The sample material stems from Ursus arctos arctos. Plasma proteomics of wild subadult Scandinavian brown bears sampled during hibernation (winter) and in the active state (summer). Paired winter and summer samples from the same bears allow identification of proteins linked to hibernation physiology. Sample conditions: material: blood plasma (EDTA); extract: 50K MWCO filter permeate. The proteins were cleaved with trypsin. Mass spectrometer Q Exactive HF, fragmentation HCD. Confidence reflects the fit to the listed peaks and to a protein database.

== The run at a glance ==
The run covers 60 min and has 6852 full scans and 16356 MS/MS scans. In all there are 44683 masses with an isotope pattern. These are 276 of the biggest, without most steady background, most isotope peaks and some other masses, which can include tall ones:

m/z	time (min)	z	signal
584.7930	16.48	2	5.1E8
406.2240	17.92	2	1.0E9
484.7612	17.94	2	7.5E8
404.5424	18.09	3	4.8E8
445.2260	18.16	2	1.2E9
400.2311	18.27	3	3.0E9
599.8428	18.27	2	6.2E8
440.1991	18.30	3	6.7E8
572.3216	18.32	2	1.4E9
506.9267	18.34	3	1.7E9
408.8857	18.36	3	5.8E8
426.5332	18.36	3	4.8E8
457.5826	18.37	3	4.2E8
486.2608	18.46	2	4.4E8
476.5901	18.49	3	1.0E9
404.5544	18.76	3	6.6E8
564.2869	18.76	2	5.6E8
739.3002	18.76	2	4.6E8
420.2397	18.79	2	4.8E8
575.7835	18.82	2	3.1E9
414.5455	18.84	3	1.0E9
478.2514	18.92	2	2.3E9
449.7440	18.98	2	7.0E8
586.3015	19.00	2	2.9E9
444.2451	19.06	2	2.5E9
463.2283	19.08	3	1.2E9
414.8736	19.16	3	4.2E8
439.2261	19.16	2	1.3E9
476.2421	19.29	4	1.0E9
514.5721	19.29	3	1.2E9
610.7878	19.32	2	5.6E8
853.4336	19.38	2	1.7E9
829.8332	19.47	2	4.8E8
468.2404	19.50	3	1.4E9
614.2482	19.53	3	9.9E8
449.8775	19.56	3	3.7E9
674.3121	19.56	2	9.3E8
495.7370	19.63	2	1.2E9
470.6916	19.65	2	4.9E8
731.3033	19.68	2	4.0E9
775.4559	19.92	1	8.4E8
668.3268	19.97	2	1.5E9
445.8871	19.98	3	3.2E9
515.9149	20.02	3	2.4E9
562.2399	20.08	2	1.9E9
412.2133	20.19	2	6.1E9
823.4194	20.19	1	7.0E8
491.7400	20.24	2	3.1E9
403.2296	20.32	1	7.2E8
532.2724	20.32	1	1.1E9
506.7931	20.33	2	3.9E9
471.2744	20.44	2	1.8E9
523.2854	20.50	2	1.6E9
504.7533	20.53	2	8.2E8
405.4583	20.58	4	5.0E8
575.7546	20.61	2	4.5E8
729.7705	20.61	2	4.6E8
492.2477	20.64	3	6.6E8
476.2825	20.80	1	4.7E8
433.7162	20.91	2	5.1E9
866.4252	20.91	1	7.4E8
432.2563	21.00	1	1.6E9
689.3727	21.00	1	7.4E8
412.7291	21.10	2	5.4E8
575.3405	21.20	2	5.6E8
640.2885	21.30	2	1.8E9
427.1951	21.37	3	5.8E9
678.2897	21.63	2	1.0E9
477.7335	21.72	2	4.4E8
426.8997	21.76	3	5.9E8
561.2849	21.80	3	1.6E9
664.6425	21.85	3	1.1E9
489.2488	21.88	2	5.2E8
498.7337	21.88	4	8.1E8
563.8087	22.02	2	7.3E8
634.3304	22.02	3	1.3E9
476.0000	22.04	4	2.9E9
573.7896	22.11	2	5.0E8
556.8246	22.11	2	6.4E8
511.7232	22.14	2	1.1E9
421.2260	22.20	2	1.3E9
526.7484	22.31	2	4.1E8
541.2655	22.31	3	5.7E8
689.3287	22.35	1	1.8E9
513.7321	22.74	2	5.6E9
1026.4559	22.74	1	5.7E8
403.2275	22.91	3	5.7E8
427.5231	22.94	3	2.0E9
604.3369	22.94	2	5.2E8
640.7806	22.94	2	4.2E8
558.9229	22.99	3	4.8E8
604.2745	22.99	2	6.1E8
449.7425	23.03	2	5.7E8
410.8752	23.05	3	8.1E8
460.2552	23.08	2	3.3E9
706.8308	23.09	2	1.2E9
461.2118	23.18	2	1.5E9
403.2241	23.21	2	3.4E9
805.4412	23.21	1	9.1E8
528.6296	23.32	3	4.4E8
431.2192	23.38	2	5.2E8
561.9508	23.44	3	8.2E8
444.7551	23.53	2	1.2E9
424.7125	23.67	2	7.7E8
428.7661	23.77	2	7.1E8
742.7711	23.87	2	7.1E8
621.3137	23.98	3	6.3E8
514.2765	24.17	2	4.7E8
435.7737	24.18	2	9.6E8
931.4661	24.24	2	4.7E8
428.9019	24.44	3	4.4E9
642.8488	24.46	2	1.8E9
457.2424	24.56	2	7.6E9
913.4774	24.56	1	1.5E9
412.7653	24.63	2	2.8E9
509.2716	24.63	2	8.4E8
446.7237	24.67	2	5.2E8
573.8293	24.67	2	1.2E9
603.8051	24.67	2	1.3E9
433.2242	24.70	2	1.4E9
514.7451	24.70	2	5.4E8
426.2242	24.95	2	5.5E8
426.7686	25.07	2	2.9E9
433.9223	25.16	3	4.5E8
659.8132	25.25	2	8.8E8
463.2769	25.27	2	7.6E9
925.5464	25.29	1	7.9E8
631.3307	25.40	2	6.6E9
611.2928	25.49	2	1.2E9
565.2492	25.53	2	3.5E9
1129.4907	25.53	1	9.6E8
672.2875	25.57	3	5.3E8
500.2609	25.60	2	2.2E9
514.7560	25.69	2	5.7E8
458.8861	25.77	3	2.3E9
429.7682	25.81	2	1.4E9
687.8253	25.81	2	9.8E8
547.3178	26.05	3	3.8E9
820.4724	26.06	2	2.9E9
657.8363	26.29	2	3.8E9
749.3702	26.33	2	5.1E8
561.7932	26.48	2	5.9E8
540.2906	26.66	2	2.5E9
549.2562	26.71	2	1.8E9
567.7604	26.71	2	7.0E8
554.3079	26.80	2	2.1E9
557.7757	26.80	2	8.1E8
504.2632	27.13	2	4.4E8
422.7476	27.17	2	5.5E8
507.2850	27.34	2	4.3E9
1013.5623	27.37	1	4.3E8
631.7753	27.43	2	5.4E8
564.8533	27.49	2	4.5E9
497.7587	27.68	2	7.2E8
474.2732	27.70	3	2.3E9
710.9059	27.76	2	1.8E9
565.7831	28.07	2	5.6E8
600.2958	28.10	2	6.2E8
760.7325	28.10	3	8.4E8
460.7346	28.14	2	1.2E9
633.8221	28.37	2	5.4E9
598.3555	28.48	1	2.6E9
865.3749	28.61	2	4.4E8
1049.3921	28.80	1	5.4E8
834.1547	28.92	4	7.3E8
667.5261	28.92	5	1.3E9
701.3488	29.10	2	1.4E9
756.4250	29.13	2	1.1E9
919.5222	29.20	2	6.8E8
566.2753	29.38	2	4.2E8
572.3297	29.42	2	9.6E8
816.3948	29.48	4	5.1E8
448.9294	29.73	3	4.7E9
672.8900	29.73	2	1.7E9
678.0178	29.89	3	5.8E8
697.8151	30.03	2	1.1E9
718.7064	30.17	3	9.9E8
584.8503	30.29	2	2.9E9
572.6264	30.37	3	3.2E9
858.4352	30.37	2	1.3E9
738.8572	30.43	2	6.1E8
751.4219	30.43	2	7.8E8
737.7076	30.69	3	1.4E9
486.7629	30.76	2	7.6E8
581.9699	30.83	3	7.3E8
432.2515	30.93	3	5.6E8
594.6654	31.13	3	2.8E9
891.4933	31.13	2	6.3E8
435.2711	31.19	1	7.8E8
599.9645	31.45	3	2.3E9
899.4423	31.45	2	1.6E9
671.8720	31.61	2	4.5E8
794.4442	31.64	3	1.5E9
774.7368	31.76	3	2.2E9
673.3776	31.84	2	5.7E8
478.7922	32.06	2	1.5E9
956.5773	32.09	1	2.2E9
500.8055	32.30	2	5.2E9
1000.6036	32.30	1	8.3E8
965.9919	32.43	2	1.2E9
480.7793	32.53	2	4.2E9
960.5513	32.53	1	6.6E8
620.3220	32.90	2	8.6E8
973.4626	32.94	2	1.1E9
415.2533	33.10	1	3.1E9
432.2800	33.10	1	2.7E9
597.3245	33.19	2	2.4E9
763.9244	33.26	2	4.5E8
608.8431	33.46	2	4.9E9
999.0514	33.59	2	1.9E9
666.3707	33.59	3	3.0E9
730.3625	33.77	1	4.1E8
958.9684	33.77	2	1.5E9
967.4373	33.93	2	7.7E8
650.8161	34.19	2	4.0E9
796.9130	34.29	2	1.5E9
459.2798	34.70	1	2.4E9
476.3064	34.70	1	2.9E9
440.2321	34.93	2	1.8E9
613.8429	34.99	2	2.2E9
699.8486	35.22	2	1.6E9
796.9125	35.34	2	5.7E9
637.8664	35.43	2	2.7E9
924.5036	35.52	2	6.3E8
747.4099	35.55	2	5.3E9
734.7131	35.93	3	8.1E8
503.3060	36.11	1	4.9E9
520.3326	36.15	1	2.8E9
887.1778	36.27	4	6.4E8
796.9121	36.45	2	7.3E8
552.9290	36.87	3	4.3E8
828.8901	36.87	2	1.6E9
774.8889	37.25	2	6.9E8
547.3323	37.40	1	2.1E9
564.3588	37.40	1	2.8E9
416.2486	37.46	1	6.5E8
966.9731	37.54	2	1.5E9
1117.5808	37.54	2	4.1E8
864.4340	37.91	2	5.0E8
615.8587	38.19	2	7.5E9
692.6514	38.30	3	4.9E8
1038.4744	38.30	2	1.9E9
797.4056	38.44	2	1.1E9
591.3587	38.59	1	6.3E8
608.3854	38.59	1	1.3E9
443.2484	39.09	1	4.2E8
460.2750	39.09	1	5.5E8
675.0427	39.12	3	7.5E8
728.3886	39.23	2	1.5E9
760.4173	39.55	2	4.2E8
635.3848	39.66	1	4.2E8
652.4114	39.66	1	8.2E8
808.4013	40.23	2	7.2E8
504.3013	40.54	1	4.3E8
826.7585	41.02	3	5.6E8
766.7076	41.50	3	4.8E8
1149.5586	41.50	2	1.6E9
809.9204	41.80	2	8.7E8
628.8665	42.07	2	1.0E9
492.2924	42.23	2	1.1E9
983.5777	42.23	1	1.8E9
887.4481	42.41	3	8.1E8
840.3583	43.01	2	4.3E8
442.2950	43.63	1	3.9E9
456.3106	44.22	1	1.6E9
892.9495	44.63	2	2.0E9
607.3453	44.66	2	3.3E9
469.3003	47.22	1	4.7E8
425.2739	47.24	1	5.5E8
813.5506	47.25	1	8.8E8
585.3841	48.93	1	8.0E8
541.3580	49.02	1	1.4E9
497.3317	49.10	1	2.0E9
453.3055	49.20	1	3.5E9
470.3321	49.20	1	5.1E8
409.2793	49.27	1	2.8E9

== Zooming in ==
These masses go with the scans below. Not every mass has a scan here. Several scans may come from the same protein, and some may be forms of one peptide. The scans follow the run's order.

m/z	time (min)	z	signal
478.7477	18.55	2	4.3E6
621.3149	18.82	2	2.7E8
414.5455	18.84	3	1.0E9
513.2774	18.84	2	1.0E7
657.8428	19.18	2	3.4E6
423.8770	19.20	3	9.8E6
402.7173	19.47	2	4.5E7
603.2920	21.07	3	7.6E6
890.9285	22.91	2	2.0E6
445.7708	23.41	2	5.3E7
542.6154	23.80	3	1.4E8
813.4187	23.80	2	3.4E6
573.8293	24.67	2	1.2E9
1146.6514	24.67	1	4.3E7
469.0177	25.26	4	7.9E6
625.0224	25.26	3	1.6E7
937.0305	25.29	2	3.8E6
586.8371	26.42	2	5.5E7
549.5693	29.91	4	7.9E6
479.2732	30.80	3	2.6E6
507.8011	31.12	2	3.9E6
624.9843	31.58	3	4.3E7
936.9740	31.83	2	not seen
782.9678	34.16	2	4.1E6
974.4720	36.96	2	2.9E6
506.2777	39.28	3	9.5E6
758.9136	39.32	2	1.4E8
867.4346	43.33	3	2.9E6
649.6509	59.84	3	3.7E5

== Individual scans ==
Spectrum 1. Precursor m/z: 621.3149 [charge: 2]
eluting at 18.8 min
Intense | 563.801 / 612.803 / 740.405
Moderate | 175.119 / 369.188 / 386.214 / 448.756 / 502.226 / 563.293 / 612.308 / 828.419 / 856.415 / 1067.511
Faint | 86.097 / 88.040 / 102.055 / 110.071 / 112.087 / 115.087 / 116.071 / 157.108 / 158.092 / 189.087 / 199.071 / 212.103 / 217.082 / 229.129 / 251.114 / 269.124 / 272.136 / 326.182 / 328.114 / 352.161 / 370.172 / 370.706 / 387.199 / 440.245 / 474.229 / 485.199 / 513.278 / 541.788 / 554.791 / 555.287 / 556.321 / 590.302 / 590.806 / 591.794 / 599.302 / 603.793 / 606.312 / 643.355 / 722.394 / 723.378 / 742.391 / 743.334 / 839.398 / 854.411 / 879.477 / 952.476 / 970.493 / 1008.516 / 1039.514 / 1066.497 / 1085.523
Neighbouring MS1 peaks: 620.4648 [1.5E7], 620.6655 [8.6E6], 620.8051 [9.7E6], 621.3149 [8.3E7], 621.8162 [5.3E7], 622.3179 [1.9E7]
Top hit: DTERPSGIPNR
Estimated confidence: 99%
Source protein: Ig-like domain-containing protein (A0A452SXG8, Ursus maritimus)
What each peak is: 86.097 [imm. L/I], 88.040 [a1], 102.055 [imm. E], 112.087 [imm. R-NH3], 157.108 [y1-H2O], 158.092 [y1-NH3], 175.119 [y1], 189.087 [a2], 199.071 [b2-H2O], 212.103 [int. PN], 217.082 [b2], 272.136 [y2-NH3], 328.114 [b3-H2O], 369.188 [y3-NH3], 370.706 [y7(2+)], 386.214 [y3], 387.199 [int. TER], 440.245 [y8-NH3(2+)], 448.756 [y8(2+)], 474.229 [a4], 485.199 [b4-NH3], 502.226 [b4], 513.278 [y9(2+)], 555.287 [y10-NH3(2+)], 556.321 [y5], 563.801 [y10(2+)], 612.308 [parent-H2O(2+)], 612.803 [parent-NH3(2+)], 643.355 [y6], 722.394 [y7-H2O], 723.378 [y7-NH3], 740.405 [y7], 743.334 [b7], 828.419 [a8], 856.415 [b8], 879.477 [y8-NH3], 1008.516 [y9-NH3], 1039.514 [a10], 1067.511 [b10]

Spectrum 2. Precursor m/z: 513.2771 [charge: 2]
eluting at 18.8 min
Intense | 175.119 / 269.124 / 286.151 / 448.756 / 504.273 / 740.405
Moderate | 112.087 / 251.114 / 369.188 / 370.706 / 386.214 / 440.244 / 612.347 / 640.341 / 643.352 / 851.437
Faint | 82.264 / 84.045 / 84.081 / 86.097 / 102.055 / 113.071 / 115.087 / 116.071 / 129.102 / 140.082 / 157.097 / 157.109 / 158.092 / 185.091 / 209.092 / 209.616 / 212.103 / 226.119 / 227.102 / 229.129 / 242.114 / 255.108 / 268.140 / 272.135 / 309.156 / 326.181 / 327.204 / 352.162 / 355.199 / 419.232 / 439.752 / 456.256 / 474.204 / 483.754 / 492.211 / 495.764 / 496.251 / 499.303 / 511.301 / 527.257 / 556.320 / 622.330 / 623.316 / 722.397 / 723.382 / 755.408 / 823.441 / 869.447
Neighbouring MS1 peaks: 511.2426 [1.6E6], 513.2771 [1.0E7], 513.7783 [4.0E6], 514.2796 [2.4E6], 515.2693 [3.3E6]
Relative to scan 1, the neutral mass is about 216.08 Da lighter. The two peak together, so the shorter may have broken off the longer in the ion source. Shared peaks include that scan's y1, y3, y5, y6, y7, y7(2+) and y8(2+). Shifted by that mass: scan 1's b4 to 286.151 (b2 here), b7 to 527.257 (b5 here), b8 to 640.341 (b6 here), b10 to 851.437 (b8 here).
Top hit: ERPSGIPNR
Estimated confidence: 99%
Source protein: Ig-like domain-containing protein (A0A452SXG8, Ursus maritimus)
What each peak is: 84.045 [imm. E-H2O], 86.097 [imm. L/I], 102.055 [a1], 112.087 [imm. R-NH3], 157.097 [int. PS-CO], 157.109 [y1-H2O], 158.092 [y1-NH3], 175.119 [y1], 185.091 [int. PS], 212.103 [int. PN], 242.114 [int. PSG], 268.140 [b2-H2O], 269.124 [b2-NH3], 272.135 [y2-NH3], 286.151 [b2], 355.199 [int. PSGI], 369.188 [y3-NH3], 370.706 [y7(2+)], 386.214 [y3], 439.752 [y8-H2O(2+)], 440.244 [y8-NH3(2+)], 448.756 [y8(2+)], 499.303 [y4], 504.273 [parent-H2O(2+)], 527.257 [b5], 556.320 [y5], 612.347 [a6], 622.330 [b6-H2O], 623.316 [b6-NH3], 640.341 [b6], 643.352 [y6], 722.397 [y7-H2O], 723.382 [y7-NH3], 740.405 [y7], 823.441 [a8], 851.437 [b8]

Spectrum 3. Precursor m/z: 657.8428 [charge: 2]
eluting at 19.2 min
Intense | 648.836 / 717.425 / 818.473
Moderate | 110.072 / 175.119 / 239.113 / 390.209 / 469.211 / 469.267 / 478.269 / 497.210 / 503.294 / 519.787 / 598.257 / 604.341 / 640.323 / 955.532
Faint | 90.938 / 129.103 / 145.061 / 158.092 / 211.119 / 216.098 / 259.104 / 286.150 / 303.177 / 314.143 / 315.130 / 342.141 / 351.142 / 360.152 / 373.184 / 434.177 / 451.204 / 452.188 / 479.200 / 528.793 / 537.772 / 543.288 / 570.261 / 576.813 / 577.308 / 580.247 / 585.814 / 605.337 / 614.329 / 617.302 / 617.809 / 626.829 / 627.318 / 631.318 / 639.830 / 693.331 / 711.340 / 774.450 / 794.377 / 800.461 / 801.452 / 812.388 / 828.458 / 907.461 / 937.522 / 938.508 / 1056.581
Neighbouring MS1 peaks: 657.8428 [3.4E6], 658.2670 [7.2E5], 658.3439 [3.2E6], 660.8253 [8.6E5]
Top hit: SGNTHTLTISGAR
Estimated confidence: 99%
Source protein: Ig-like domain-containing protein (A0A452SXG8, Ursus maritimus)
What each peak is: 110.072 [imm. H], 145.061 [b2], 158.092 [y1-NH3], 175.119 [y1], 211.119 [int. TH-CO], 216.098 [int. NT], 239.113 [int. TH], 259.104 [b3], 286.150 [y3-NH3], 303.177 [y3], 342.141 [b4-H2O], 360.152 [b4], 373.184 [y4-NH3], 390.209 [y4], 469.211 [a5], 469.267 [y9-H2O(2+)], 478.269 [y9(2+)], 479.200 [b5-H2O], 497.210 [b5], 503.294 [y5], 519.787 [y10-H2O(2+)], 528.793 [y10(2+)], 570.261 [a6], 576.813 [y11-H2O(2+)], 580.247 [b6-H2O], 585.814 [y11(2+)], 598.257 [b6], 604.341 [y6], 614.329 [y12(2+)], 648.836 [parent-H2O(2+)], 693.331 [b7-H2O], 711.340 [b7], 717.425 [y7], 794.377 [b8-H2O], 800.461 [y8-H2O], 801.452 [y8-NH3], 812.388 [b8], 818.473 [y8], 907.461 [b9-H2O], 937.522 [y9-H2O], 938.508 [y9-NH3], 955.532 [y9], 1056.581 [y10]

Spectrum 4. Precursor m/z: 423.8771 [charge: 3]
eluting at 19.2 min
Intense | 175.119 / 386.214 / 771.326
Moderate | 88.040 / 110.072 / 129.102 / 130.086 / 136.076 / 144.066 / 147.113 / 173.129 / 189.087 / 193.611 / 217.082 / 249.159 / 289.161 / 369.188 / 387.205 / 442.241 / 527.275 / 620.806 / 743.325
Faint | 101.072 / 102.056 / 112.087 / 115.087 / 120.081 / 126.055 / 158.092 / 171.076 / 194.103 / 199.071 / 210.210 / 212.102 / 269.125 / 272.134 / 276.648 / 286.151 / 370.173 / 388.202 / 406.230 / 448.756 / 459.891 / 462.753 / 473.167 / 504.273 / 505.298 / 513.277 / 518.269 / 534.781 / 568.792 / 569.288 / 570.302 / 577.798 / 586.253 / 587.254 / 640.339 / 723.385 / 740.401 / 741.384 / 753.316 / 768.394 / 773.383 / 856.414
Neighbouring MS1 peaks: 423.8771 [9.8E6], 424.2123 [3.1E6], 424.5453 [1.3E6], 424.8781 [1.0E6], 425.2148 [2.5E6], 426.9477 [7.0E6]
Relative to scan 1, this peptide measures about 27.99 Da heavier. Shared peaks include scan 1's b2, y1 and y3. Shifted by that mass, divided by the ion's charge: scan 1's b7 to 771.326, y7 to 768.394, y8(2+) to 462.753, y9(2+) to 527.275, y10(2+) to 577.798.
Top hit: DTERPS[Formyl]GIPNR
Estimated confidence: 80%
Source protein: Ig-like domain-containing protein (A0A452SXG8, Ursus maritimus), if the peptide is right
What each peak is: 88.040 [a1], 102.056 [imm. E], 112.087 [imm. R-NH3], 158.092 [y1-NH3], 175.119 [y1], 189.087 [a2], 193.611 [y3(2+)], 199.071 [b2-H2O], 212.102 [int. PN], 217.082 [b2], 272.134 [y2-NH3], 286.151 [int. ER], 289.161 [y2], 369.188 [y3-NH3], 386.214 [y3], 462.753 [y8(2+)], 518.269 [y9-H2O(2+)], 527.275 [y9(2+)], 568.792 [y10-H2O(2+)], 569.288 [y10-NH3(2+)], 577.798 [y10(2+)], 753.316 [b7-H2O], 768.394 [y7], 771.326 [b7]

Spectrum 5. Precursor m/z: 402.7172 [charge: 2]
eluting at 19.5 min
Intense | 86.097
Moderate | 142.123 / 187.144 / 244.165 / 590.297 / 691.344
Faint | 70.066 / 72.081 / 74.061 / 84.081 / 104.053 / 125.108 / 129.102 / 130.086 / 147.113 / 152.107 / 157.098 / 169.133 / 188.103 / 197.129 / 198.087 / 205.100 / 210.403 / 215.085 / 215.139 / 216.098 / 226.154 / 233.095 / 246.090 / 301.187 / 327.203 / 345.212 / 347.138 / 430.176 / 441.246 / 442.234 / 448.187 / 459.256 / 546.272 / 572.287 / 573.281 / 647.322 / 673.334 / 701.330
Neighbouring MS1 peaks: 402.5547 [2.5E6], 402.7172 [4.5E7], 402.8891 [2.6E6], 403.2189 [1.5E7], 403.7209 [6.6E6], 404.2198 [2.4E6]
Top hit: LTMNTPK
Estimated confidence: 99%
Source protein: Complement C3 (C3, A0A8M1FPW0, Ursus maritimus)
What each peak is: 70.066 [imm. P], 74.061 [imm. T], 84.081 [imm. K-NH3], 86.097 [imm. L/I], 104.053 [imm. M], 129.102 [y1-H2O], 130.086 [y1-NH3], 147.113 [y1], 187.144 [a2], 188.103 [int. NT-CO], 197.129 [b2-H2O], 198.087 [int. NT-H2O], 205.100 [int. TM-CO], 215.085 [int. TM-H2O], 215.139 [b2], 216.098 [int. NT], 226.154 [y2-H2O], 233.095 [int. TM], 244.165 [y2], 246.090 [int. MN], 327.203 [y3-H2O], 345.212 [y3], 347.138 [int. TMN], 441.246 [y4-H2O], 442.234 [y4-NH3], 448.187 [int. TMNT], 459.256 [y4], 572.287 [y5-H2O], 590.297 [y5], 673.334 [y6-H2O], 691.344 [y6]

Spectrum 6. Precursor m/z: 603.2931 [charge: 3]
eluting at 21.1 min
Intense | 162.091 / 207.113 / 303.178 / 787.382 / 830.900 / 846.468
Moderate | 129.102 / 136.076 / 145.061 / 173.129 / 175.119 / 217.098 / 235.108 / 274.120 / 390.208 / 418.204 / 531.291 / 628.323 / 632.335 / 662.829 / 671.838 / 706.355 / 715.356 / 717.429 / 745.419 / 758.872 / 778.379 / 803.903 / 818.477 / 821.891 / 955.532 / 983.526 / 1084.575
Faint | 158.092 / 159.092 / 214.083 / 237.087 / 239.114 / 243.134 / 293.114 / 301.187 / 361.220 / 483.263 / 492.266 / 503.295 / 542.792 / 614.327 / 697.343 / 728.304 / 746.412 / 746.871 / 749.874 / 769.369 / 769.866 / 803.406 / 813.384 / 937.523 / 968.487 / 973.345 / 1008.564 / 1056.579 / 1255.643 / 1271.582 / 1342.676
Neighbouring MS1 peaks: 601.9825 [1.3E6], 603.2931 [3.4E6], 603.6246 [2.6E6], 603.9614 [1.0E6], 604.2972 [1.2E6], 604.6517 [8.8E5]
Top hit: FSGSSSGNTHTLTIS[Formyl]GAR
Estimated confidence: 75%
Also possible: FSGSSSGNTHTLT[Formyl]ISGAR - 15%
Same sequence; the site is what is uncertain.
Source protein: Ig-like domain-containing protein (A0A452SXG8, Ursus maritimus)
What each peak is (first sequence): 145.061 [int. SG], 158.092 [y1-NH3], 175.119 [y1], 207.113 [a2], 217.098 [b2-H2O], 235.108 [b2], 239.114 [int. TH], 274.120 [b3-H2O], 303.178 [y3], 418.204 [y4], 483.263 [y9-H2O(2+)], 492.266 [y9(2+)], 531.291 [y5], 542.792 [y10(2+)], 614.327 [y6-H2O], 628.323 [y12(2+)], 632.335 [y6], 662.829 [y13-H2O(2+)], 671.838 [y13(2+)], 706.355 [y14-H2O(2+)], 715.356 [y14(2+)], 745.419 [y7], 758.872 [y15(2+)], 778.379 [y16-H2O(2+)], 787.382 [y16(2+)], 821.891 [y17-H2O(2+)], 830.900 [y17(2+)], 846.468 [y8], 983.526 [y9], 1084.575 [y10], 1255.643 [y12], 1342.676 [y13]

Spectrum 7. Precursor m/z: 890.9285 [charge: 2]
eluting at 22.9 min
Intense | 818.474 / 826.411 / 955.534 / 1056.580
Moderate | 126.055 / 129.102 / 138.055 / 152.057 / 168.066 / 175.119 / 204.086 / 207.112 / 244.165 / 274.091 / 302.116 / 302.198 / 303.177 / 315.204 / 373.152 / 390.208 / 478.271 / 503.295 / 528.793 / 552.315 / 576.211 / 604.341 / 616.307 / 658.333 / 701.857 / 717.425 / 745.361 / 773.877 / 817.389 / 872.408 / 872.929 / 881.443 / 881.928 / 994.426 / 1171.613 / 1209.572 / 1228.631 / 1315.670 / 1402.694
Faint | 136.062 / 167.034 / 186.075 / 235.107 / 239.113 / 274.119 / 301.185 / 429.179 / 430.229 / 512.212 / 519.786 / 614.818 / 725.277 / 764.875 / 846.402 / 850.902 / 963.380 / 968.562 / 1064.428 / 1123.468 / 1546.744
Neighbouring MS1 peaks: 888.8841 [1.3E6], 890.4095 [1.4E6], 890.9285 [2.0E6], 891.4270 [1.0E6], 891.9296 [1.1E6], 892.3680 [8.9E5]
Against scan 3, this peptide measures about 466.17 Da heavier. Recurring here: that scan's y5, y6, y7, y8, y9, y9(2+), y10 and y10(2+). Shifted by that mass: that scan's b3 to 725.277 (b8 here), b5 to 963.380 (b10 here), b6 to 1064.428 (b11 here).
Top hit: FSGSSSGN[Deamidated]THTLTISGAR
Estimated confidence: 99%
Source protein: Ig-like domain-containing protein (A0A452SXG8, Ursus maritimus)
What each peak is: 175.119 [y1], 207.112 [a2], 235.107 [b2], 239.113 [int. TH], 274.119 [b3-H2O], 303.177 [y3], 390.208 [y4], 478.271 [y9(2+)], 503.295 [y5], 519.786 [y10-H2O(2+)], 528.793 [y10(2+)], 604.341 [y6], 614.818 [y12(2+)], 658.333 [y13(2+)], 701.857 [y14(2+)], 717.425 [y7], 725.277 [b8], 745.361 [y15(2+)], 764.875 [y16-H2O(2+)], 773.877 [y16(2+)], 817.389 [y17(2+)], 818.474 [y8], 881.928 [parent-H2O(2+)], 955.534 [y9], 963.380 [b10], 1056.580 [y10], 1064.428 [b11], 1171.613 [y11], 1228.631 [y12], 1315.670 [y13], 1402.694 [y14], 1546.744 [y16]

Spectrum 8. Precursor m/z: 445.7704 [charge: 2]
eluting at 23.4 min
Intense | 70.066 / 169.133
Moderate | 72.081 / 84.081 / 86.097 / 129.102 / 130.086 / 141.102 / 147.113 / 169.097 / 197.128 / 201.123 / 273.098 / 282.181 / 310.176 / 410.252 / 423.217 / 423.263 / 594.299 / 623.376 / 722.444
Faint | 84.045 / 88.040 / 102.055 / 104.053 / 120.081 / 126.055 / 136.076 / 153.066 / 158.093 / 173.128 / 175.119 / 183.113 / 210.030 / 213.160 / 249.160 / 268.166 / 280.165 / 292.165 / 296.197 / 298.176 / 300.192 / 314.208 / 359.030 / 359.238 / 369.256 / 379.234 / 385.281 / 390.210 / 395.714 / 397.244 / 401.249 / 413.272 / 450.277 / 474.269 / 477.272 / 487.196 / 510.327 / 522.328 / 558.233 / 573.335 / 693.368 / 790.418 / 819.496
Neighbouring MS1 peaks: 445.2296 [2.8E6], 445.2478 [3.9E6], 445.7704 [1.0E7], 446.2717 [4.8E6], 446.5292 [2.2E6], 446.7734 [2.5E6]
Top hit: APVTVIYK
Estimated confidence: 99%
Source protein: Ig-like domain-containing protein (A0A452SXG8, Ursus maritimus)
What each peak is: 70.066 [imm. P], 72.081 [imm. V], 84.081 [imm. K-NH3], 86.097 [imm. L/I], 129.102 [y1-H2O], 130.086 [y1-NH3], 136.076 [imm. Y], 141.102 [a2], 147.113 [y1], 169.097 [b2], 169.133 [int. PV-CO], 173.128 [int. VT-CO], 183.113 [int. VT-H2O], 197.128 [int. PV], 201.123 [int. VT], 213.160 [int. VI], 268.166 [b3], 280.165 [int. PVT-H2O], 282.181 [int. VTV-H2O], 292.165 [y2-H2O], 296.197 [int. TVI-H2O], 298.176 [int. PVT], 300.192 [int. VTV], 310.176 [y2], 314.208 [int. TVI], 397.244 [int. PVTV], 401.249 [y7-H2O(2+)], 410.252 [y7(2+)], 413.272 [int. VTVI], 423.263 [y3], 477.272 [int. TVIY], 510.327 [int. PVTVI], 522.328 [y4], 623.376 [y5], 722.444 [y6], 819.496 [y7]

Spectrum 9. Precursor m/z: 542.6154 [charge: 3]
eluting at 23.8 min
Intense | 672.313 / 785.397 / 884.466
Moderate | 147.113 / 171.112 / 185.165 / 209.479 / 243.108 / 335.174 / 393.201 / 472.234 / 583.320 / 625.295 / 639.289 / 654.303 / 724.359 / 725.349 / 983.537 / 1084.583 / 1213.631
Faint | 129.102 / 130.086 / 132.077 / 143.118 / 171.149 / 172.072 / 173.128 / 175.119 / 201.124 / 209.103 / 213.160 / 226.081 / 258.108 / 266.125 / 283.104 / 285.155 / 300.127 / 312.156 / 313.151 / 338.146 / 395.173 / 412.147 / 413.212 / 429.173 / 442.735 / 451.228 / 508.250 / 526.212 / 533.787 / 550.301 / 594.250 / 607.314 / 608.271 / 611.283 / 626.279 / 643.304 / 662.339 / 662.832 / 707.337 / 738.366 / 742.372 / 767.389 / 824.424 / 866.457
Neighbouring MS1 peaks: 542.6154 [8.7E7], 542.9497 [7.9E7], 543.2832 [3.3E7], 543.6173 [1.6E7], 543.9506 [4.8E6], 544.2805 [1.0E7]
Top hit: LGNQETVVLEAHGMK
Estimated confidence: 99%
Source protein: Complement C3 (C3, A0A8M1FPW0, Ursus maritimus)
What each peak is: 129.102 [y1-H2O], 130.086 [y1-NH3], 143.118 [a2], 147.113 [y1], 171.112 [b2], 172.072 [int. GN], 173.128 [int. TV-CO], 185.165 [int. VL-CO], 201.124 [int. TV], 209.103 [int. AH], 213.160 [int. VL], 243.108 [int. NQ], 258.108 [int. QE], 266.125 [int. AHG], 285.155 [b3], 300.127 [int. GNQ], 335.174 [y3], 338.146 [int. EAH], 393.201 [y7(2+)], 413.212 [b4], 429.173 [int. GNQE], 442.735 [y8(2+)], 451.228 [int. LEAH], 472.234 [y4], 533.787 [y10-H2O(2+)], 607.314 [y11(2+)], 625.295 [b6-H2O], 626.279 [b6-NH3], 643.304 [b6], 654.303 [y6-H2O], 662.339 [y12-H2O(2+)], 662.832 [y12-NH3(2+)], 672.313 [y6], 724.359 [b7-H2O], 725.349 [b7-NH3], 742.372 [b7], 767.389 [y7-H2O], 785.397 [y7], 866.457 [y8-H2O], 884.466 [y8], 983.537 [y9], 1084.583 [y10], 1213.631 [y11]

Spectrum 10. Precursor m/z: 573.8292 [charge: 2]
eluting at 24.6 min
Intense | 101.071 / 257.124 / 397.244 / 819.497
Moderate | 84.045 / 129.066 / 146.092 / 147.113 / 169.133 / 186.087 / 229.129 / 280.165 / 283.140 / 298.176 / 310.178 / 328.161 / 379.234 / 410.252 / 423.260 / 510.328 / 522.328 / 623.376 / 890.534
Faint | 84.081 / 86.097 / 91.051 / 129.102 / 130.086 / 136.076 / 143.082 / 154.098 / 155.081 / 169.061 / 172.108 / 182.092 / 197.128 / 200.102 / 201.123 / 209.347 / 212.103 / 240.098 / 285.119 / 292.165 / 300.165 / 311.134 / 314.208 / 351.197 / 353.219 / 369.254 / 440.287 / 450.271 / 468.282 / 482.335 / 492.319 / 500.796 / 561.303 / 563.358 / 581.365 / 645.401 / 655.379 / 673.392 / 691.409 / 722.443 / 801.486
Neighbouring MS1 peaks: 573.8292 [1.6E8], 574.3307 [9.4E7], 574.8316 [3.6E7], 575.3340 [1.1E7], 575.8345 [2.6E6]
Against scan 8, this peptide measures about 256.12 Da heavier. Shared peaks include that scan's y1, y2, y3, y4, y5, y6, y7 and y7(2+).
Top hit: AGQAPVTVIYK
Estimated confidence: 99%
Source protein: Ig-like domain-containing protein (A0A452SXG8, Ursus maritimus)
What each peak is: 84.045 [imm. Q-NH3], 84.081 [imm. K-NH3], 86.097 [imm. L/I], 101.071 [a2], 129.066 [b2], 129.102 [y1-H2O], 130.086 [y1-NH3], 136.076 [imm. Y], 147.113 [y1], 169.133 [int. PV-CO], 172.108 [int. QA-CO], 186.087 [int. GQ], 197.128 [int. PV], 200.102 [int. QA], 201.123 [int. VT], 229.129 [a3], 240.098 [b3-NH3], 257.124 [b3], 280.165 [int. PVT-H2O], 292.165 [y2-H2O], 298.176 [int. PVT], 300.165 [a4], 310.178 [y2], 311.134 [b4-NH3], 314.208 [int. TVI], 328.161 [b4], 397.244 [int. PVTV], 410.252 [y7(2+)], 423.260 [y3], 500.796 [y9-H2O(2+)], 510.328 [int. PVTVI], 522.328 [y4], 623.376 [y5], 673.392 [int. PVTVIY], 722.443 [y6], 801.486 [y7-H2O], 819.497 [y7], 890.534 [y8]

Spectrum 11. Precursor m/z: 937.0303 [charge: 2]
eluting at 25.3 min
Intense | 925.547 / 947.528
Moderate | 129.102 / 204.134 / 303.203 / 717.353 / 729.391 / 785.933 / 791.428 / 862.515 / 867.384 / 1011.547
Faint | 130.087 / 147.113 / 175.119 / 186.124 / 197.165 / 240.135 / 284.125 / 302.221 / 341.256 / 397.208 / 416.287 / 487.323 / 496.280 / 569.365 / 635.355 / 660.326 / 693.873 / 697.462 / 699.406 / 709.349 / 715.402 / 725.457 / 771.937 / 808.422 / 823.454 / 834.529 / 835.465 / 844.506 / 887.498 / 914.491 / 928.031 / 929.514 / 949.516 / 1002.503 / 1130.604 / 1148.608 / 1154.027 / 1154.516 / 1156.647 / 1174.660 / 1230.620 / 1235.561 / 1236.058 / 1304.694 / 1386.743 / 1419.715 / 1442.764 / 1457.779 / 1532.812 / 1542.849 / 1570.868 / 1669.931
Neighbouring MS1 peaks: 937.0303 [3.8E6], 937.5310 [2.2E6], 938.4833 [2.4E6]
Top hit: KVLLDGVHPSQPDALVGK
Estimated confidence: 99%
Source protein: Complement C3 (C3, A0A8M1FPW0, Ursus maritimus)
What each peak is: 129.102 [y1-H2O], 130.087 [y1-NH3], 147.113 [y1], 186.124 [y2-H2O], 204.134 [y2], 284.125 [int. PDA], 303.203 [y3], 341.256 [b3], 397.208 [int. PDAL], 416.287 [y4], 487.323 [y5], 496.280 [int. PDALV], 569.365 [b5], 693.873 [b13(2+)], 697.462 [a7], 699.406 [y7], 725.457 [b7], 729.391 [b14(2+)], 785.933 [b15(2+)], 823.454 [y16(2+)], 835.465 [b16(2+)], 844.506 [b8-H2O], 862.515 [b8], 914.491 [y9], 928.031 [parent-H2O(2+)], 1011.547 [y10], 1130.604 [y11-H2O], 1148.608 [y11], 1156.647 [b11-H2O], 1174.660 [b11], 1304.694 [y13], 1386.743 [b13], 1419.715 [y14], 1457.779 [b14], 1532.812 [y15], 1570.868 [b15], 1669.931 [b16]

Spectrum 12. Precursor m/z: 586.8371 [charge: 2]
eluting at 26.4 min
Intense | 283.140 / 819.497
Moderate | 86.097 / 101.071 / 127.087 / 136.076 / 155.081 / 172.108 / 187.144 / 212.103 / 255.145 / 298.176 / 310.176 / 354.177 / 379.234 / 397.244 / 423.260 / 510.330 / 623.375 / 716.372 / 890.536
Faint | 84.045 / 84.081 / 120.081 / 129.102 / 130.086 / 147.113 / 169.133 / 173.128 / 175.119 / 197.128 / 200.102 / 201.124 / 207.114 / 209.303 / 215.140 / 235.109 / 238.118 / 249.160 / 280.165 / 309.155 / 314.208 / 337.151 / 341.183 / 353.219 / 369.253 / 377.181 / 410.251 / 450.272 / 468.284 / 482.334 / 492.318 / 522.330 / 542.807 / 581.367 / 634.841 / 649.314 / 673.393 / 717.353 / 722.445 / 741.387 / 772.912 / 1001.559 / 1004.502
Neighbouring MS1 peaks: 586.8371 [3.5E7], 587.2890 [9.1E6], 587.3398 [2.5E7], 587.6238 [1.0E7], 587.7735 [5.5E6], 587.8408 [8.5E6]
Relative to scan 10, this peptide measures about 26.02 Da heavier. Shared peaks include that scan's y2, y3, y4, y5, y6, y7, y7(2+) and y8. Shifted by that mass: that scan's b2 to 155.081, b3 to 283.140, b4 to 354.177.
Top hit: [Delta:H(2)C(2)]-AGQAPVTVIYK
Estimated confidence: 85%
Source protein: Ig-like domain-containing protein (A0A452SXG8, Ursus maritimus)
What each peak is: 84.045 [imm. Q-NH3], 84.081 [imm. K-NH3], 86.097 [imm. L/I], 101.071 [imm. Q], 127.087 [a2], 129.102 [y1-H2O], 130.086 [y1-NH3], 136.076 [imm. Y], 147.113 [y1], 155.081 [b2], 169.133 [int. PV-CO], 172.108 [int. QA-CO], 173.128 [int. VT-CO], 197.128 [int. PV], 200.102 [int. QA], 201.124 [int. VT], 255.145 [a3], 280.165 [int. PVT-H2O], 283.140 [b3], 298.176 [int. PVT], 310.176 [y2], 314.208 [int. TVI], 337.151 [b4-NH3], 354.177 [b4], 397.244 [int. PVTV], 410.251 [y7(2+)], 423.260 [y3], 510.330 [int. PVTVI], 522.330 [y4], 623.375 [y5], 673.393 [int. PVTVIY], 722.445 [y6], 819.497 [y7], 890.536 [y8], 1001.559 [y9-NH3]

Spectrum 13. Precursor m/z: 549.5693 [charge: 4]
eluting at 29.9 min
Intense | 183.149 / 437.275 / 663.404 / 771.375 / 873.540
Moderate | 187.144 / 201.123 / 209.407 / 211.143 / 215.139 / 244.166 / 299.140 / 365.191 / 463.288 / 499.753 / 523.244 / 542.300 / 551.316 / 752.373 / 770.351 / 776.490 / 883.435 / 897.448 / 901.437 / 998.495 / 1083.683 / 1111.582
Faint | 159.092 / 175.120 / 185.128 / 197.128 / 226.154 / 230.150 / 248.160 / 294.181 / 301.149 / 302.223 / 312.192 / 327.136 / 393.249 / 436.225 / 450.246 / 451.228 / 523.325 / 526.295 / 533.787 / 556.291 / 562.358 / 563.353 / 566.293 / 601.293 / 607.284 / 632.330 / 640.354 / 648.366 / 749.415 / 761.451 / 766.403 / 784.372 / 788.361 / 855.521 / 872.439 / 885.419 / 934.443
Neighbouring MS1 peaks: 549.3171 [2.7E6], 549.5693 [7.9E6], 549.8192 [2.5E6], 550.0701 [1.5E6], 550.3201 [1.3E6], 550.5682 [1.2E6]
Top hit: LTMNTPKDPLPLPITVSTKK via the M+1 peak
Estimated confidence: 90%
Source protein: Complement C3 (C3, A0A8M1FPW0, Ursus maritimus)
What each peak is: 183.149 [int. PL-CO], 187.144 [a2], 197.128 [b2-H2O], 201.123 [int. TV], 211.143 [int. PL], 215.139 [b2], 226.154 [int. PK], 230.150 [int. TK], 294.181 [int. PIT-H2O], 312.192 [int. PIT], 437.275 [y8(2+)], 451.228 [b8(2+)], 463.288 [y4], 499.753 [b9(2+)], 551.316 [int. PKDPL], 556.291 [b10(2+)], 562.358 [y5], 663.404 [y6], 776.490 [y7], 855.521 [y8-H2O], 873.540 [y8], 883.435 [b8-H2O], 901.437 [b8], 998.495 [b9], 1083.683 [y10], 1111.582 [b10]

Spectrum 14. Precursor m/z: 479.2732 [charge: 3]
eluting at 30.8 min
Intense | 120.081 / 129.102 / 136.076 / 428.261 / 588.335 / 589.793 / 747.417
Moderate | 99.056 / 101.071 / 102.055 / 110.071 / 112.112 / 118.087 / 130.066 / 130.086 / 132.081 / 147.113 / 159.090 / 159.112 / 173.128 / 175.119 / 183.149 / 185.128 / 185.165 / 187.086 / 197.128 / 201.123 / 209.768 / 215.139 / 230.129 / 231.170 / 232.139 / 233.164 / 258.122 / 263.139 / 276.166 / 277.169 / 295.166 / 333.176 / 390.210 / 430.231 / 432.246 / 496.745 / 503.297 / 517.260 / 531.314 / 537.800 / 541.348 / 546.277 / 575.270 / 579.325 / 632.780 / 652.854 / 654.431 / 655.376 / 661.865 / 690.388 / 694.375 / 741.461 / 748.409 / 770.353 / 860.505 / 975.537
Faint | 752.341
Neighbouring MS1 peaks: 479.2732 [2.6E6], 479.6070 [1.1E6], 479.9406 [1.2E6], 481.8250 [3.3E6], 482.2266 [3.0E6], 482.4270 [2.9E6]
Top hit: IFTVD[Dehydrated]HSLLPVGR
Estimated confidence: 70%
Also possible: IFTVDHS[Dehydrated]LLPVGR - 10%
Same sequence; the site is what is uncertain.
Source protein: Complement C3 (C3, A0A8M1FPW0, Ursus maritimus), if the peptide is right
What each peak is (first sequence): 110.071 [imm. H], 120.081 [imm. F], 175.119 [y1], 232.139 [y2], 233.164 [a2], 428.261 [y4], 537.800 [y10(2+)], 541.348 [y5], 579.325 [y11-H2O(2+)], 588.335 [y11(2+)], 652.854 [y12-H2O(2+)], 654.431 [y6], 661.865 [y12(2+)], 741.461 [y7], 860.505 [y8-H2O], 975.537 [y9]

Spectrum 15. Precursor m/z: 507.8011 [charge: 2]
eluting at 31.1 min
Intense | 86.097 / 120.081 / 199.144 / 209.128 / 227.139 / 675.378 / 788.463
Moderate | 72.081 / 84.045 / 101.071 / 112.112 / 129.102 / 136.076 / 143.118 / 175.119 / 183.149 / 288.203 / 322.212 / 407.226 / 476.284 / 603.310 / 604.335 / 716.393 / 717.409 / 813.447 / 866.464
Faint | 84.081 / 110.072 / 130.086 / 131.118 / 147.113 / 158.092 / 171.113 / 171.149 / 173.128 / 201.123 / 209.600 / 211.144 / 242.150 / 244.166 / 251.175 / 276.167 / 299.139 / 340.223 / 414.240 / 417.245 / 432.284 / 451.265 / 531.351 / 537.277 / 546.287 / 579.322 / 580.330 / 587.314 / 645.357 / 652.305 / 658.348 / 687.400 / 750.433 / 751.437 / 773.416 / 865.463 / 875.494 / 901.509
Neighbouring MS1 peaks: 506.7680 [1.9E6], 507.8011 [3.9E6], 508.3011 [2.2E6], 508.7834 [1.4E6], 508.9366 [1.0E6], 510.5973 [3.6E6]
Top hit: [Delta:H(2)C(2)]-ISLAQSLTR
Estimated confidence: 85%
Source protein: Complement C3 (C3, A0A8M1FPW0, Ursus maritimus)
What each peak is: 84.045 [imm. Q-NH3], 86.097 [imm. L/I], 101.071 [imm. Q], 112.112 [a1], 158.092 [y1-NH3], 173.128 [int. SL-CO], 175.119 [y1], 199.144 [a2], 201.123 [int. SL], 209.128 [b2-H2O], 227.139 [b2], 276.167 [y2], 322.212 [b3-H2O], 340.223 [b3], 476.284 [y4], 587.314 [y5-NH3], 604.335 [y5], 658.348 [y6-NH3], 675.378 [y6], 788.463 [y7], 875.494 [y8]

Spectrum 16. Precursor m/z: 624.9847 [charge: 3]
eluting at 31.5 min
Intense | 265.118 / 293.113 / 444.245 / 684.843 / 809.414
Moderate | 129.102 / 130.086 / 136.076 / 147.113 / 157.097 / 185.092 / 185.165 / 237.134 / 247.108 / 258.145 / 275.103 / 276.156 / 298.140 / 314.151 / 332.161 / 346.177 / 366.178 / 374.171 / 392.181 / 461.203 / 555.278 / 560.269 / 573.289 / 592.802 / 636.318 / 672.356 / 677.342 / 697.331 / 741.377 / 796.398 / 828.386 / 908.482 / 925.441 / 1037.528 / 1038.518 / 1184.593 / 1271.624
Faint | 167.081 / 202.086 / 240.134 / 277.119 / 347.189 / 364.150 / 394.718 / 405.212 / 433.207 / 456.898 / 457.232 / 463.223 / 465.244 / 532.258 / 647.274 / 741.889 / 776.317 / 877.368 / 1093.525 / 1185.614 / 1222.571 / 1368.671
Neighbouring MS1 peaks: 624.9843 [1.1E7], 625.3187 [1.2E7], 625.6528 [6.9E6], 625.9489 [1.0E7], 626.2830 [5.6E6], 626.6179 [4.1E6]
Top hit: EYVLPSFEVHVEPAEK
Estimated confidence: 99%
Source protein: Complement C3 (C3, A0A8M1FPW0, Ursus maritimus)
What each peak is: 129.102 [y1-H2O], 130.086 [y1-NH3], 136.076 [imm. Y], 147.113 [y1], 157.097 [int. PS-CO], 167.081 [int. PS-H2O], 185.092 [int. PS], 237.134 [int. VH], 258.145 [y2-H2O], 265.118 [a2], 275.103 [b2-H2O], 276.156 [y2], 277.119 [int. FE], 293.113 [b2], 298.140 [int. EPA], 314.151 [int. PSF-H2O], 332.161 [int. PSF], 347.189 [y3], 364.150 [int. SFE], 366.178 [int. EVH], 374.171 [b3-H2O], 392.181 [b3], 405.212 [y7(2+)], 444.245 [y4], 461.203 [int. PSFE], 465.244 [int. EVHV], 555.278 [y5-H2O], 560.269 [int. PSFEV], 573.289 [y5], 592.802 [y10(2+)], 636.318 [y11(2+)], 672.356 [y6], 684.843 [y12(2+)], 697.331 [int. PSFEVH], 741.377 [y13(2+)], 809.414 [y7], 908.482 [y8], 1037.528 [y9], 1184.593 [y10], 1271.624 [y11], 1368.671 [y12]

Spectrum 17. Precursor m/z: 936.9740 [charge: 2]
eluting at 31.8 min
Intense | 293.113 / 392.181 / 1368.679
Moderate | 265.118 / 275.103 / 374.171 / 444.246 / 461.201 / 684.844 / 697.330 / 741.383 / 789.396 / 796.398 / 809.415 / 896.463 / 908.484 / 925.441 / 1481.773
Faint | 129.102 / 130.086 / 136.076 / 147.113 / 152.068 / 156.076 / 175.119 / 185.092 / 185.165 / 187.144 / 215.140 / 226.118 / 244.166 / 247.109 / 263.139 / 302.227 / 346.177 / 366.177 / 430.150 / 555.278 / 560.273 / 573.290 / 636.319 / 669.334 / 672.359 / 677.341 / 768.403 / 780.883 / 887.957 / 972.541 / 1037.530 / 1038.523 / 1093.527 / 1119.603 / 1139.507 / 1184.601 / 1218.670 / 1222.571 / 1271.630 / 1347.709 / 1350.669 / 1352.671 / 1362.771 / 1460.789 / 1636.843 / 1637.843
The same neutral mass as scan 16, in a different charge state and at about the same time. Shared peaks include scan 16's y8, y9, y10, y11, y11(2+), y12, y12(2+) and y13(2+).
Top hit: EYVLPSFEVHVEPAEK
Estimated confidence: 99%
Source protein: Complement C3 (C3, A0A8M1FPW0, Ursus maritimus)
What each peak is: 129.102 [y1-H2O], 130.086 [y1-NH3], 136.076 [imm. Y], 147.113 [y1], 185.092 [int. PS], 263.139 [int. YV], 265.118 [a2], 275.103 [b2-H2O], 293.113 [b2], 366.177 [int. EVH], 374.171 [b3-H2O], 392.181 [b3], 444.246 [y4], 461.201 [int. PSFE], 555.278 [y5-H2O], 560.273 [int. PSFEV], 573.290 [y5], 636.319 [y11(2+)], 672.359 [y6], 684.844 [y12(2+)], 697.330 [int. PSFEVH], 741.383 [y13(2+)], 809.415 [y7], 908.484 [y8], 1037.530 [y9], 1184.601 [y10], 1271.630 [y11], 1350.669 [y12-H2O], 1368.679 [y12], 1481.773 [y13]

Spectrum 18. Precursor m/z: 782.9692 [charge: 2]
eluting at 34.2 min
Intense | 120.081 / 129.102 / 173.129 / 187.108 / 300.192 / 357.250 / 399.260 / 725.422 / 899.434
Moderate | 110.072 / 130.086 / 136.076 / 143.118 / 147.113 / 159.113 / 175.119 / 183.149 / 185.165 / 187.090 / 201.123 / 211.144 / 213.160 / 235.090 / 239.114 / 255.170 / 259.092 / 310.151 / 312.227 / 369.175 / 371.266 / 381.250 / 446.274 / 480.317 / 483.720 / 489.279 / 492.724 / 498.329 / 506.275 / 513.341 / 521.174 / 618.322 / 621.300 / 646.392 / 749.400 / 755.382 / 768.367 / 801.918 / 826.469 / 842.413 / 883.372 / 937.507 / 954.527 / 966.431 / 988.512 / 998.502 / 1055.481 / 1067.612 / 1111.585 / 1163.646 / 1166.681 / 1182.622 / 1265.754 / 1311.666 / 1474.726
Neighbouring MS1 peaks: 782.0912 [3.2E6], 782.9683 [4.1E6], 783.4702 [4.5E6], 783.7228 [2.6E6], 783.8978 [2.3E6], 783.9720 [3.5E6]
Top hit: SVIVVLQTPDGVPIK
Estimated confidence: 99%
Source protein: Complement C3 (C3, A0A8M1FPW0, Ursus maritimus)
What each peak is: 129.102 [y1-H2O], 130.086 [y1-NH3], 147.113 [y1], 159.113 [a2], 183.149 [int. PI-CO], 185.165 [int. VI-CO], 187.108 [b2], 211.144 [int. PI], 213.160 [int. VI], 300.192 [b3], 312.227 [int. VIV], 357.250 [y3], 369.175 [int. PDGV], 371.266 [a4], 381.250 [b4-H2O], 399.260 [b4], 480.317 [b5-H2O], 498.329 [b5], 513.341 [y5], 725.422 [y7], 826.469 [y8], 937.507 [y9-NH3], 954.527 [y9], 1067.612 [y10], 1166.681 [y11], 1265.754 [y12]

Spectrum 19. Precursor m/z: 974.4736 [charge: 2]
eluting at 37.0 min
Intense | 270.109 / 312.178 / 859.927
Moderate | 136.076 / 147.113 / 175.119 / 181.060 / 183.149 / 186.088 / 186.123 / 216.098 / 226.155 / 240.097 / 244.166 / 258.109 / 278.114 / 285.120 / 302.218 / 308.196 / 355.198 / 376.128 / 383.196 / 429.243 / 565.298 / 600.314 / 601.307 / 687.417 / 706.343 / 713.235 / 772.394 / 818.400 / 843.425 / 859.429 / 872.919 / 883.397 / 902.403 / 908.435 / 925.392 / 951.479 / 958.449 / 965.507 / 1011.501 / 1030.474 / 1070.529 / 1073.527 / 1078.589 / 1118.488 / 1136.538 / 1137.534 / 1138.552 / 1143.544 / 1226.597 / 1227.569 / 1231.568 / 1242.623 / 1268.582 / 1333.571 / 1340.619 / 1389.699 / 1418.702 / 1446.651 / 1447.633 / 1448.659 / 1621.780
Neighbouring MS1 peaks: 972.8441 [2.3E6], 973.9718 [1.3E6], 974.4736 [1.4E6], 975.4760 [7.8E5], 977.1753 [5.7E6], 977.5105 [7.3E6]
Top hit: NVDGTAFVIFGVQDGDHR via the M+1 peak
Estimated confidence: 85%
Source protein: Complement C3 (C3, A0A8M1FPW0, Ursus maritimus)
What each peak is: 175.119 [y1], 186.123 [a2], 312.178 [y2], 772.394 [y14-H2O(2+)], 883.397 [y8], 908.435 [y17-NH3(2+)], 1030.474 [y9], 1143.544 [y10], 1242.623 [y11], 1389.699 [y12]

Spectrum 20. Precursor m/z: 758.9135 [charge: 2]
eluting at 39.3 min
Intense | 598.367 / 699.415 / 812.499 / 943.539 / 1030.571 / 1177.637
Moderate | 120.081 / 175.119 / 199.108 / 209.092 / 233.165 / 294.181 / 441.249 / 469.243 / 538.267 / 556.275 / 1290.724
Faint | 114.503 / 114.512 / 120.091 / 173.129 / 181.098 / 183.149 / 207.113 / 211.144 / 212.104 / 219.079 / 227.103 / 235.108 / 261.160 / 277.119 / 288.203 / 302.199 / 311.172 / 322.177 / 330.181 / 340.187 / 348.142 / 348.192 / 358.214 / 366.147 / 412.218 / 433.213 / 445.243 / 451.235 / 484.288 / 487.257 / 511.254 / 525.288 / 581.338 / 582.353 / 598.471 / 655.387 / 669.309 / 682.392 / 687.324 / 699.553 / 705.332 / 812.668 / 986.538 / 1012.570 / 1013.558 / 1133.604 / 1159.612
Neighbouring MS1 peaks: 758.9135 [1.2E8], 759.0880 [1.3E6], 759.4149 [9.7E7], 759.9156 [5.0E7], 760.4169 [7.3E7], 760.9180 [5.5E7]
Top hit: EPLFSMITPNVLR
Estimated confidence: 99%
Source protein: Complement C3 (C3, A0A8M1FPW0, Ursus maritimus)
What each peak is: 120.081 [imm. F], 175.119 [y1], 183.149 [int. PL-CO], 199.108 [a2], 207.113 [int. FS-CO], 209.092 [b2-H2O], 211.144 [int. PL], 212.104 [int. PN], 219.079 [int. SM], 227.103 [b2], 233.165 [int. LF-CO], 235.108 [int. FS], 261.160 [int. LF], 288.203 [y2], 311.172 [int. PNV], 322.177 [b3-H2O], 330.181 [int. LFS-H2O], 340.187 [b3], 348.192 [int. LFS], 358.214 [int. PLF], 366.147 [int. FSM], 412.218 [int. TPNV], 433.213 [int. SMIT], 445.243 [int. PLFS], 469.243 [b4-H2O], 484.288 [y4-NH3], 487.257 [b4], 556.275 [b5-H2O], 581.338 [y5-NH3], 598.367 [y5], 682.392 [y6-NH3], 687.324 [b6-H2O], 699.415 [y6], 705.332 [b6], 812.499 [y7], 943.539 [y8], 1012.570 [y9-H2O], 1030.571 [y9], 1177.637 [y10], 1290.724 [y11]

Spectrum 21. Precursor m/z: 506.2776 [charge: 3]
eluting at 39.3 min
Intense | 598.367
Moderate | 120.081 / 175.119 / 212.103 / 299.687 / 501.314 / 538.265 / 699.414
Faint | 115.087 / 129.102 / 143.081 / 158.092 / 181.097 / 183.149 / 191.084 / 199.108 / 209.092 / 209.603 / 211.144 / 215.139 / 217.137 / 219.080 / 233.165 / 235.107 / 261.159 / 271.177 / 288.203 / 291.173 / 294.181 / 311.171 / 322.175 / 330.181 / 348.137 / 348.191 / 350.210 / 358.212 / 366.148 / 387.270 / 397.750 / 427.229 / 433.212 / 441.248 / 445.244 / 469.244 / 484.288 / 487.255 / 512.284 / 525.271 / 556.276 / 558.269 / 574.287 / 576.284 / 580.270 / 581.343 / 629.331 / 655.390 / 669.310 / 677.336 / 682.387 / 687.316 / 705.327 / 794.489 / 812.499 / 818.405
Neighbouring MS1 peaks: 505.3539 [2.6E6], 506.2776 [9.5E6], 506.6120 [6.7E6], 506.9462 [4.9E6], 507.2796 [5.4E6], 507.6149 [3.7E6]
Same neutral mass as scan 20, in a different charge state and at about the same time. Shared peaks include that scan's b4, b6, y1, y2, y5, y6 and y7.
Top hit: EPLFSMITPNVLR
Estimated confidence: 99%
Source protein: Complement C3 (C3, A0A8M1FPW0, Ursus maritimus)
What each peak is: 120.081 [imm. F], 158.092 [y1-NH3], 175.119 [y1], 183.149 [int. PL-CO], 191.084 [int. SM-CO], 199.108 [a2], 209.092 [b2-H2O], 211.144 [int. PL], 212.103 [int. PN], 215.139 [int. IT], 219.080 [int. SM], 233.165 [int. LF-CO], 235.107 [int. FS], 261.159 [int. LF], 271.177 [y2-NH3], 288.203 [y2], 291.173 [y5-NH3(2+)], 299.687 [y5(2+)], 311.171 [int. PNV], 322.175 [b3-H2O], 330.181 [int. LFS-H2O], 348.137 [int. FSM-H2O], 348.191 [int. LFS], 350.210 [y6(2+)], 358.212 [int. PLF], 366.148 [int. FSM], 387.270 [y3], 397.750 [y7-H2O(2+)], 433.212 [int. SMIT], 445.244 [int. PLFS], 469.244 [b4-H2O], 484.288 [y4-NH3], 487.255 [b4], 501.314 [y4], 556.276 [b5-H2O], 574.287 [b5], 576.284 [int. PLFSM], 581.343 [y5-NH3], 598.367 [y5], 677.336 [a6], 682.387 [y6-NH3], 687.316 [b6-H2O], 699.414 [y6], 705.327 [b6], 794.489 [y7-H2O], 812.499 [y7], 818.405 [b7]

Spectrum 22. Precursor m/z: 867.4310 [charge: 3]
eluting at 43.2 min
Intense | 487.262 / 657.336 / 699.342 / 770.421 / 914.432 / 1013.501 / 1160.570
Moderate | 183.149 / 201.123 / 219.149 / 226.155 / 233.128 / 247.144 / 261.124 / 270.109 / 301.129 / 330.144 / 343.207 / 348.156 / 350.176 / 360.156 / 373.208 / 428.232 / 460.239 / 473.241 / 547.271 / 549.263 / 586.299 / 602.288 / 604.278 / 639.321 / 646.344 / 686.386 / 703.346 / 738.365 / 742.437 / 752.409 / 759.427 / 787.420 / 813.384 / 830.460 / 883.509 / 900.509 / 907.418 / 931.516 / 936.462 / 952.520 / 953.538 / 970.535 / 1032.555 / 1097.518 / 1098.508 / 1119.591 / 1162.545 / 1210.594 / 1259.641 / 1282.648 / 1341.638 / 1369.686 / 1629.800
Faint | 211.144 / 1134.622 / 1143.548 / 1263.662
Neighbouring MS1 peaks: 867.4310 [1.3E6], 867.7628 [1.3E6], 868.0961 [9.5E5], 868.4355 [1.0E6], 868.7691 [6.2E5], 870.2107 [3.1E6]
Top hit: YFKPAMPFDLMVFVTNPDGSPAR
Estimated confidence: 99%
Source protein: Complement C3 (C3, A0A8M1FPW0, Ursus maritimus)
What each peak is: 270.109 [int. PDG], 343.207 [y3], 350.176 [y7(2+)], 360.156 [int. PFD], 428.232 [int. KPAM], 473.241 [int. PFDL], 487.262 [y5], 549.263 [b9(2+)], 602.288 [y6], 604.278 [int. PFDLM], 699.342 [y7], 703.346 [int. PFDLMV], 738.365 [b6], 813.384 [y8], 914.432 [y9], 1013.501 [y10], 1097.518 [b9], 1143.548 [y11-NH3], 1160.570 [y11], 1210.594 [b10], 1259.641 [y12], 1341.638 [b11]

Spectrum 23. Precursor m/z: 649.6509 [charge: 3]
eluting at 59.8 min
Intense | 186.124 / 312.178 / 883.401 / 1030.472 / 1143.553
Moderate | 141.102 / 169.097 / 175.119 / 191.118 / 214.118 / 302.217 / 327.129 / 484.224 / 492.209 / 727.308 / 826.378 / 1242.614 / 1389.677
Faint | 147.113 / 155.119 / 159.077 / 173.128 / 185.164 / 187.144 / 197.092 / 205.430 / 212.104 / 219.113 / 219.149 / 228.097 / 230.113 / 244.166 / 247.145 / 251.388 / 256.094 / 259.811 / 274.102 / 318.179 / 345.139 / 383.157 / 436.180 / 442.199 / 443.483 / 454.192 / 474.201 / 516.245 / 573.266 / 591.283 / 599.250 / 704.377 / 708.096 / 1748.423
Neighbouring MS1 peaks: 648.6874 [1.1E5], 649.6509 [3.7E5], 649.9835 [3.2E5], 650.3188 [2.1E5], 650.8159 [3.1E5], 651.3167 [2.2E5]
Top hit: NVDGTAFVIFGVQDGDHR
Estimated confidence: 99%
Source protein: Complement C3 (C3, A0A8M1FPW0, Ursus maritimus)
What each peak is: 159.077 [int. GT], 175.119 [y1], 186.124 [a2], 191.118 [int. AF-CO], 197.092 [b2-NH3], 212.104 [int. GTA-H2O], 214.118 [b2], 219.113 [int. AF], 219.149 [int. FV-CO], 230.113 [int. GTA], 247.145 [int. FV], 256.094 [int. DGT-H2O], 274.102 [int. DGT], 312.178 [y2], 318.179 [int. AFV], 345.139 [int. DGTA], 442.199 [y8(2+)], 484.224 [y4], 599.250 [y5], 727.308 [y6], 826.378 [y7], 883.401 [y8], 1030.472 [y9], 1143.553 [y10], 1242.614 [y11], 1389.677 [y12]

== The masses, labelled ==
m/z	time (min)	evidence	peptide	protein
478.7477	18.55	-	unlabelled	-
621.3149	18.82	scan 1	DTERPSGIPNR	Ig-like domain-containing protein (A0A452SXG8)
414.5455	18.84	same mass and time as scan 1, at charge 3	DTERPSGIPNR	Ig-like domain-containing protein (A0A452SXG8)
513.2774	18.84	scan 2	ERPSGIPNR	Ig-like domain-containing protein (A0A452SXG8)
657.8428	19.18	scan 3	SGNTHTLTISGAR	Ig-like domain-containing protein (A0A452SXG8)
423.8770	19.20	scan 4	DTERPS[Formyl]GIPNR (uncertain)	Ig-like domain-containing protein (A0A452SXG8), if the peptide is right
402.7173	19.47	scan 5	LTMNTPK	Complement C3 (A0A8M1FPW0)
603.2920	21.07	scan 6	FSGSSSGNTHTLTIS[Formyl]GAR (site uncertain)	Ig-like domain-containing protein (A0A452SXG8)
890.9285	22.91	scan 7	FSGSSSGN[Deamidated]THTLTISGAR	Ig-like domain-containing protein (A0A452SXG8)
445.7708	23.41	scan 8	APVTVIYK	Ig-like domain-containing protein (A0A452SXG8)
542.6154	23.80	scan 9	LGNQETVVLEAHGMK	Complement C3 (A0A8M1FPW0)
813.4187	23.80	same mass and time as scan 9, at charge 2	LGNQETVVLEAHGMK	Complement C3 (A0A8M1FPW0)
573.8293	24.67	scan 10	AGQAPVTVIYK	Ig-like domain-containing protein (A0A452SXG8)
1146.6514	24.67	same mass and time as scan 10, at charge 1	AGQAPVTVIYK	Ig-like domain-containing protein (A0A452SXG8)
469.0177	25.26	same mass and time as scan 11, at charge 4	KVLLDGVHPSQPDALVGK	Complement C3 (A0A8M1FPW0)
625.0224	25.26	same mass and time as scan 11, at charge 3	KVLLDGVHPSQPDALVGK	Complement C3 (A0A8M1FPW0)
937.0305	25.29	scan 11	KVLLDGVHPSQPDALVGK	Complement C3 (A0A8M1FPW0)
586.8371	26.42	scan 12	[Delta:H(2)C(2)]-AGQAPVTVIYK	Ig-like domain-containing protein (A0A452SXG8)
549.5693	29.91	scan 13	LTMNTPKDPLPLPITVSTKK via the M+1 peak	Complement C3 (A0A8M1FPW0)
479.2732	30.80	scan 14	IFTVD[Dehydrated]HSLLPVGR (uncertain)	Complement C3 (A0A8M1FPW0), if the peptide is right
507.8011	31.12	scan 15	[Delta:H(2)C(2)]-ISLAQSLTR	Complement C3 (A0A8M1FPW0)
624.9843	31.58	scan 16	EYVLPSFEVHVEPAEK	Complement C3 (A0A8M1FPW0)
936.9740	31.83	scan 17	EYVLPSFEVHVEPAEK	Complement C3 (A0A8M1FPW0)
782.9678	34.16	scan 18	SVIVVLQTPDGVPIK	Complement C3 (A0A8M1FPW0)
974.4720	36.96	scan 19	NVDGTAFVIFGVQDGDHR via the M+1 peak	Complement C3 (A0A8M1FPW0)
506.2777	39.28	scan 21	EPLFSMITPNVLR	Complement C3 (A0A8M1FPW0)
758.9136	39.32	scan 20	EPLFSMITPNVLR	Complement C3 (A0A8M1FPW0)
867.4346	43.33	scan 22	YFKPAMPFDLMVFVTNPDGSPAR	Complement C3 (A0A8M1FPW0)
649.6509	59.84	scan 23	NVDGTAFVIFGVQDGDHR	Complement C3 (A0A8M1FPW0)

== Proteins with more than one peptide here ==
- Scans 1, 2, 3, 6, 7, 8, 10 and 12: 6 peptides of Ig-like domain-containing protein (A0A452SXG8, Ursus maritimus). These scans cover residues 58-97 of its 194 residues. Scan 4 may belong here too.
- Scans 5, 9, 11, 13, 15, 16, 17, 18, 19, 20, 21, 22 and 23: 10 peptides of Complement C3 (C3, A0A8M1FPW0, Ursus maritimus). These scans cover residues 24-51, 162-176, 226-241, 264-290, 305-322, 363-385 and 408-427 of its 1663 residues. Scan 14 may belong here too.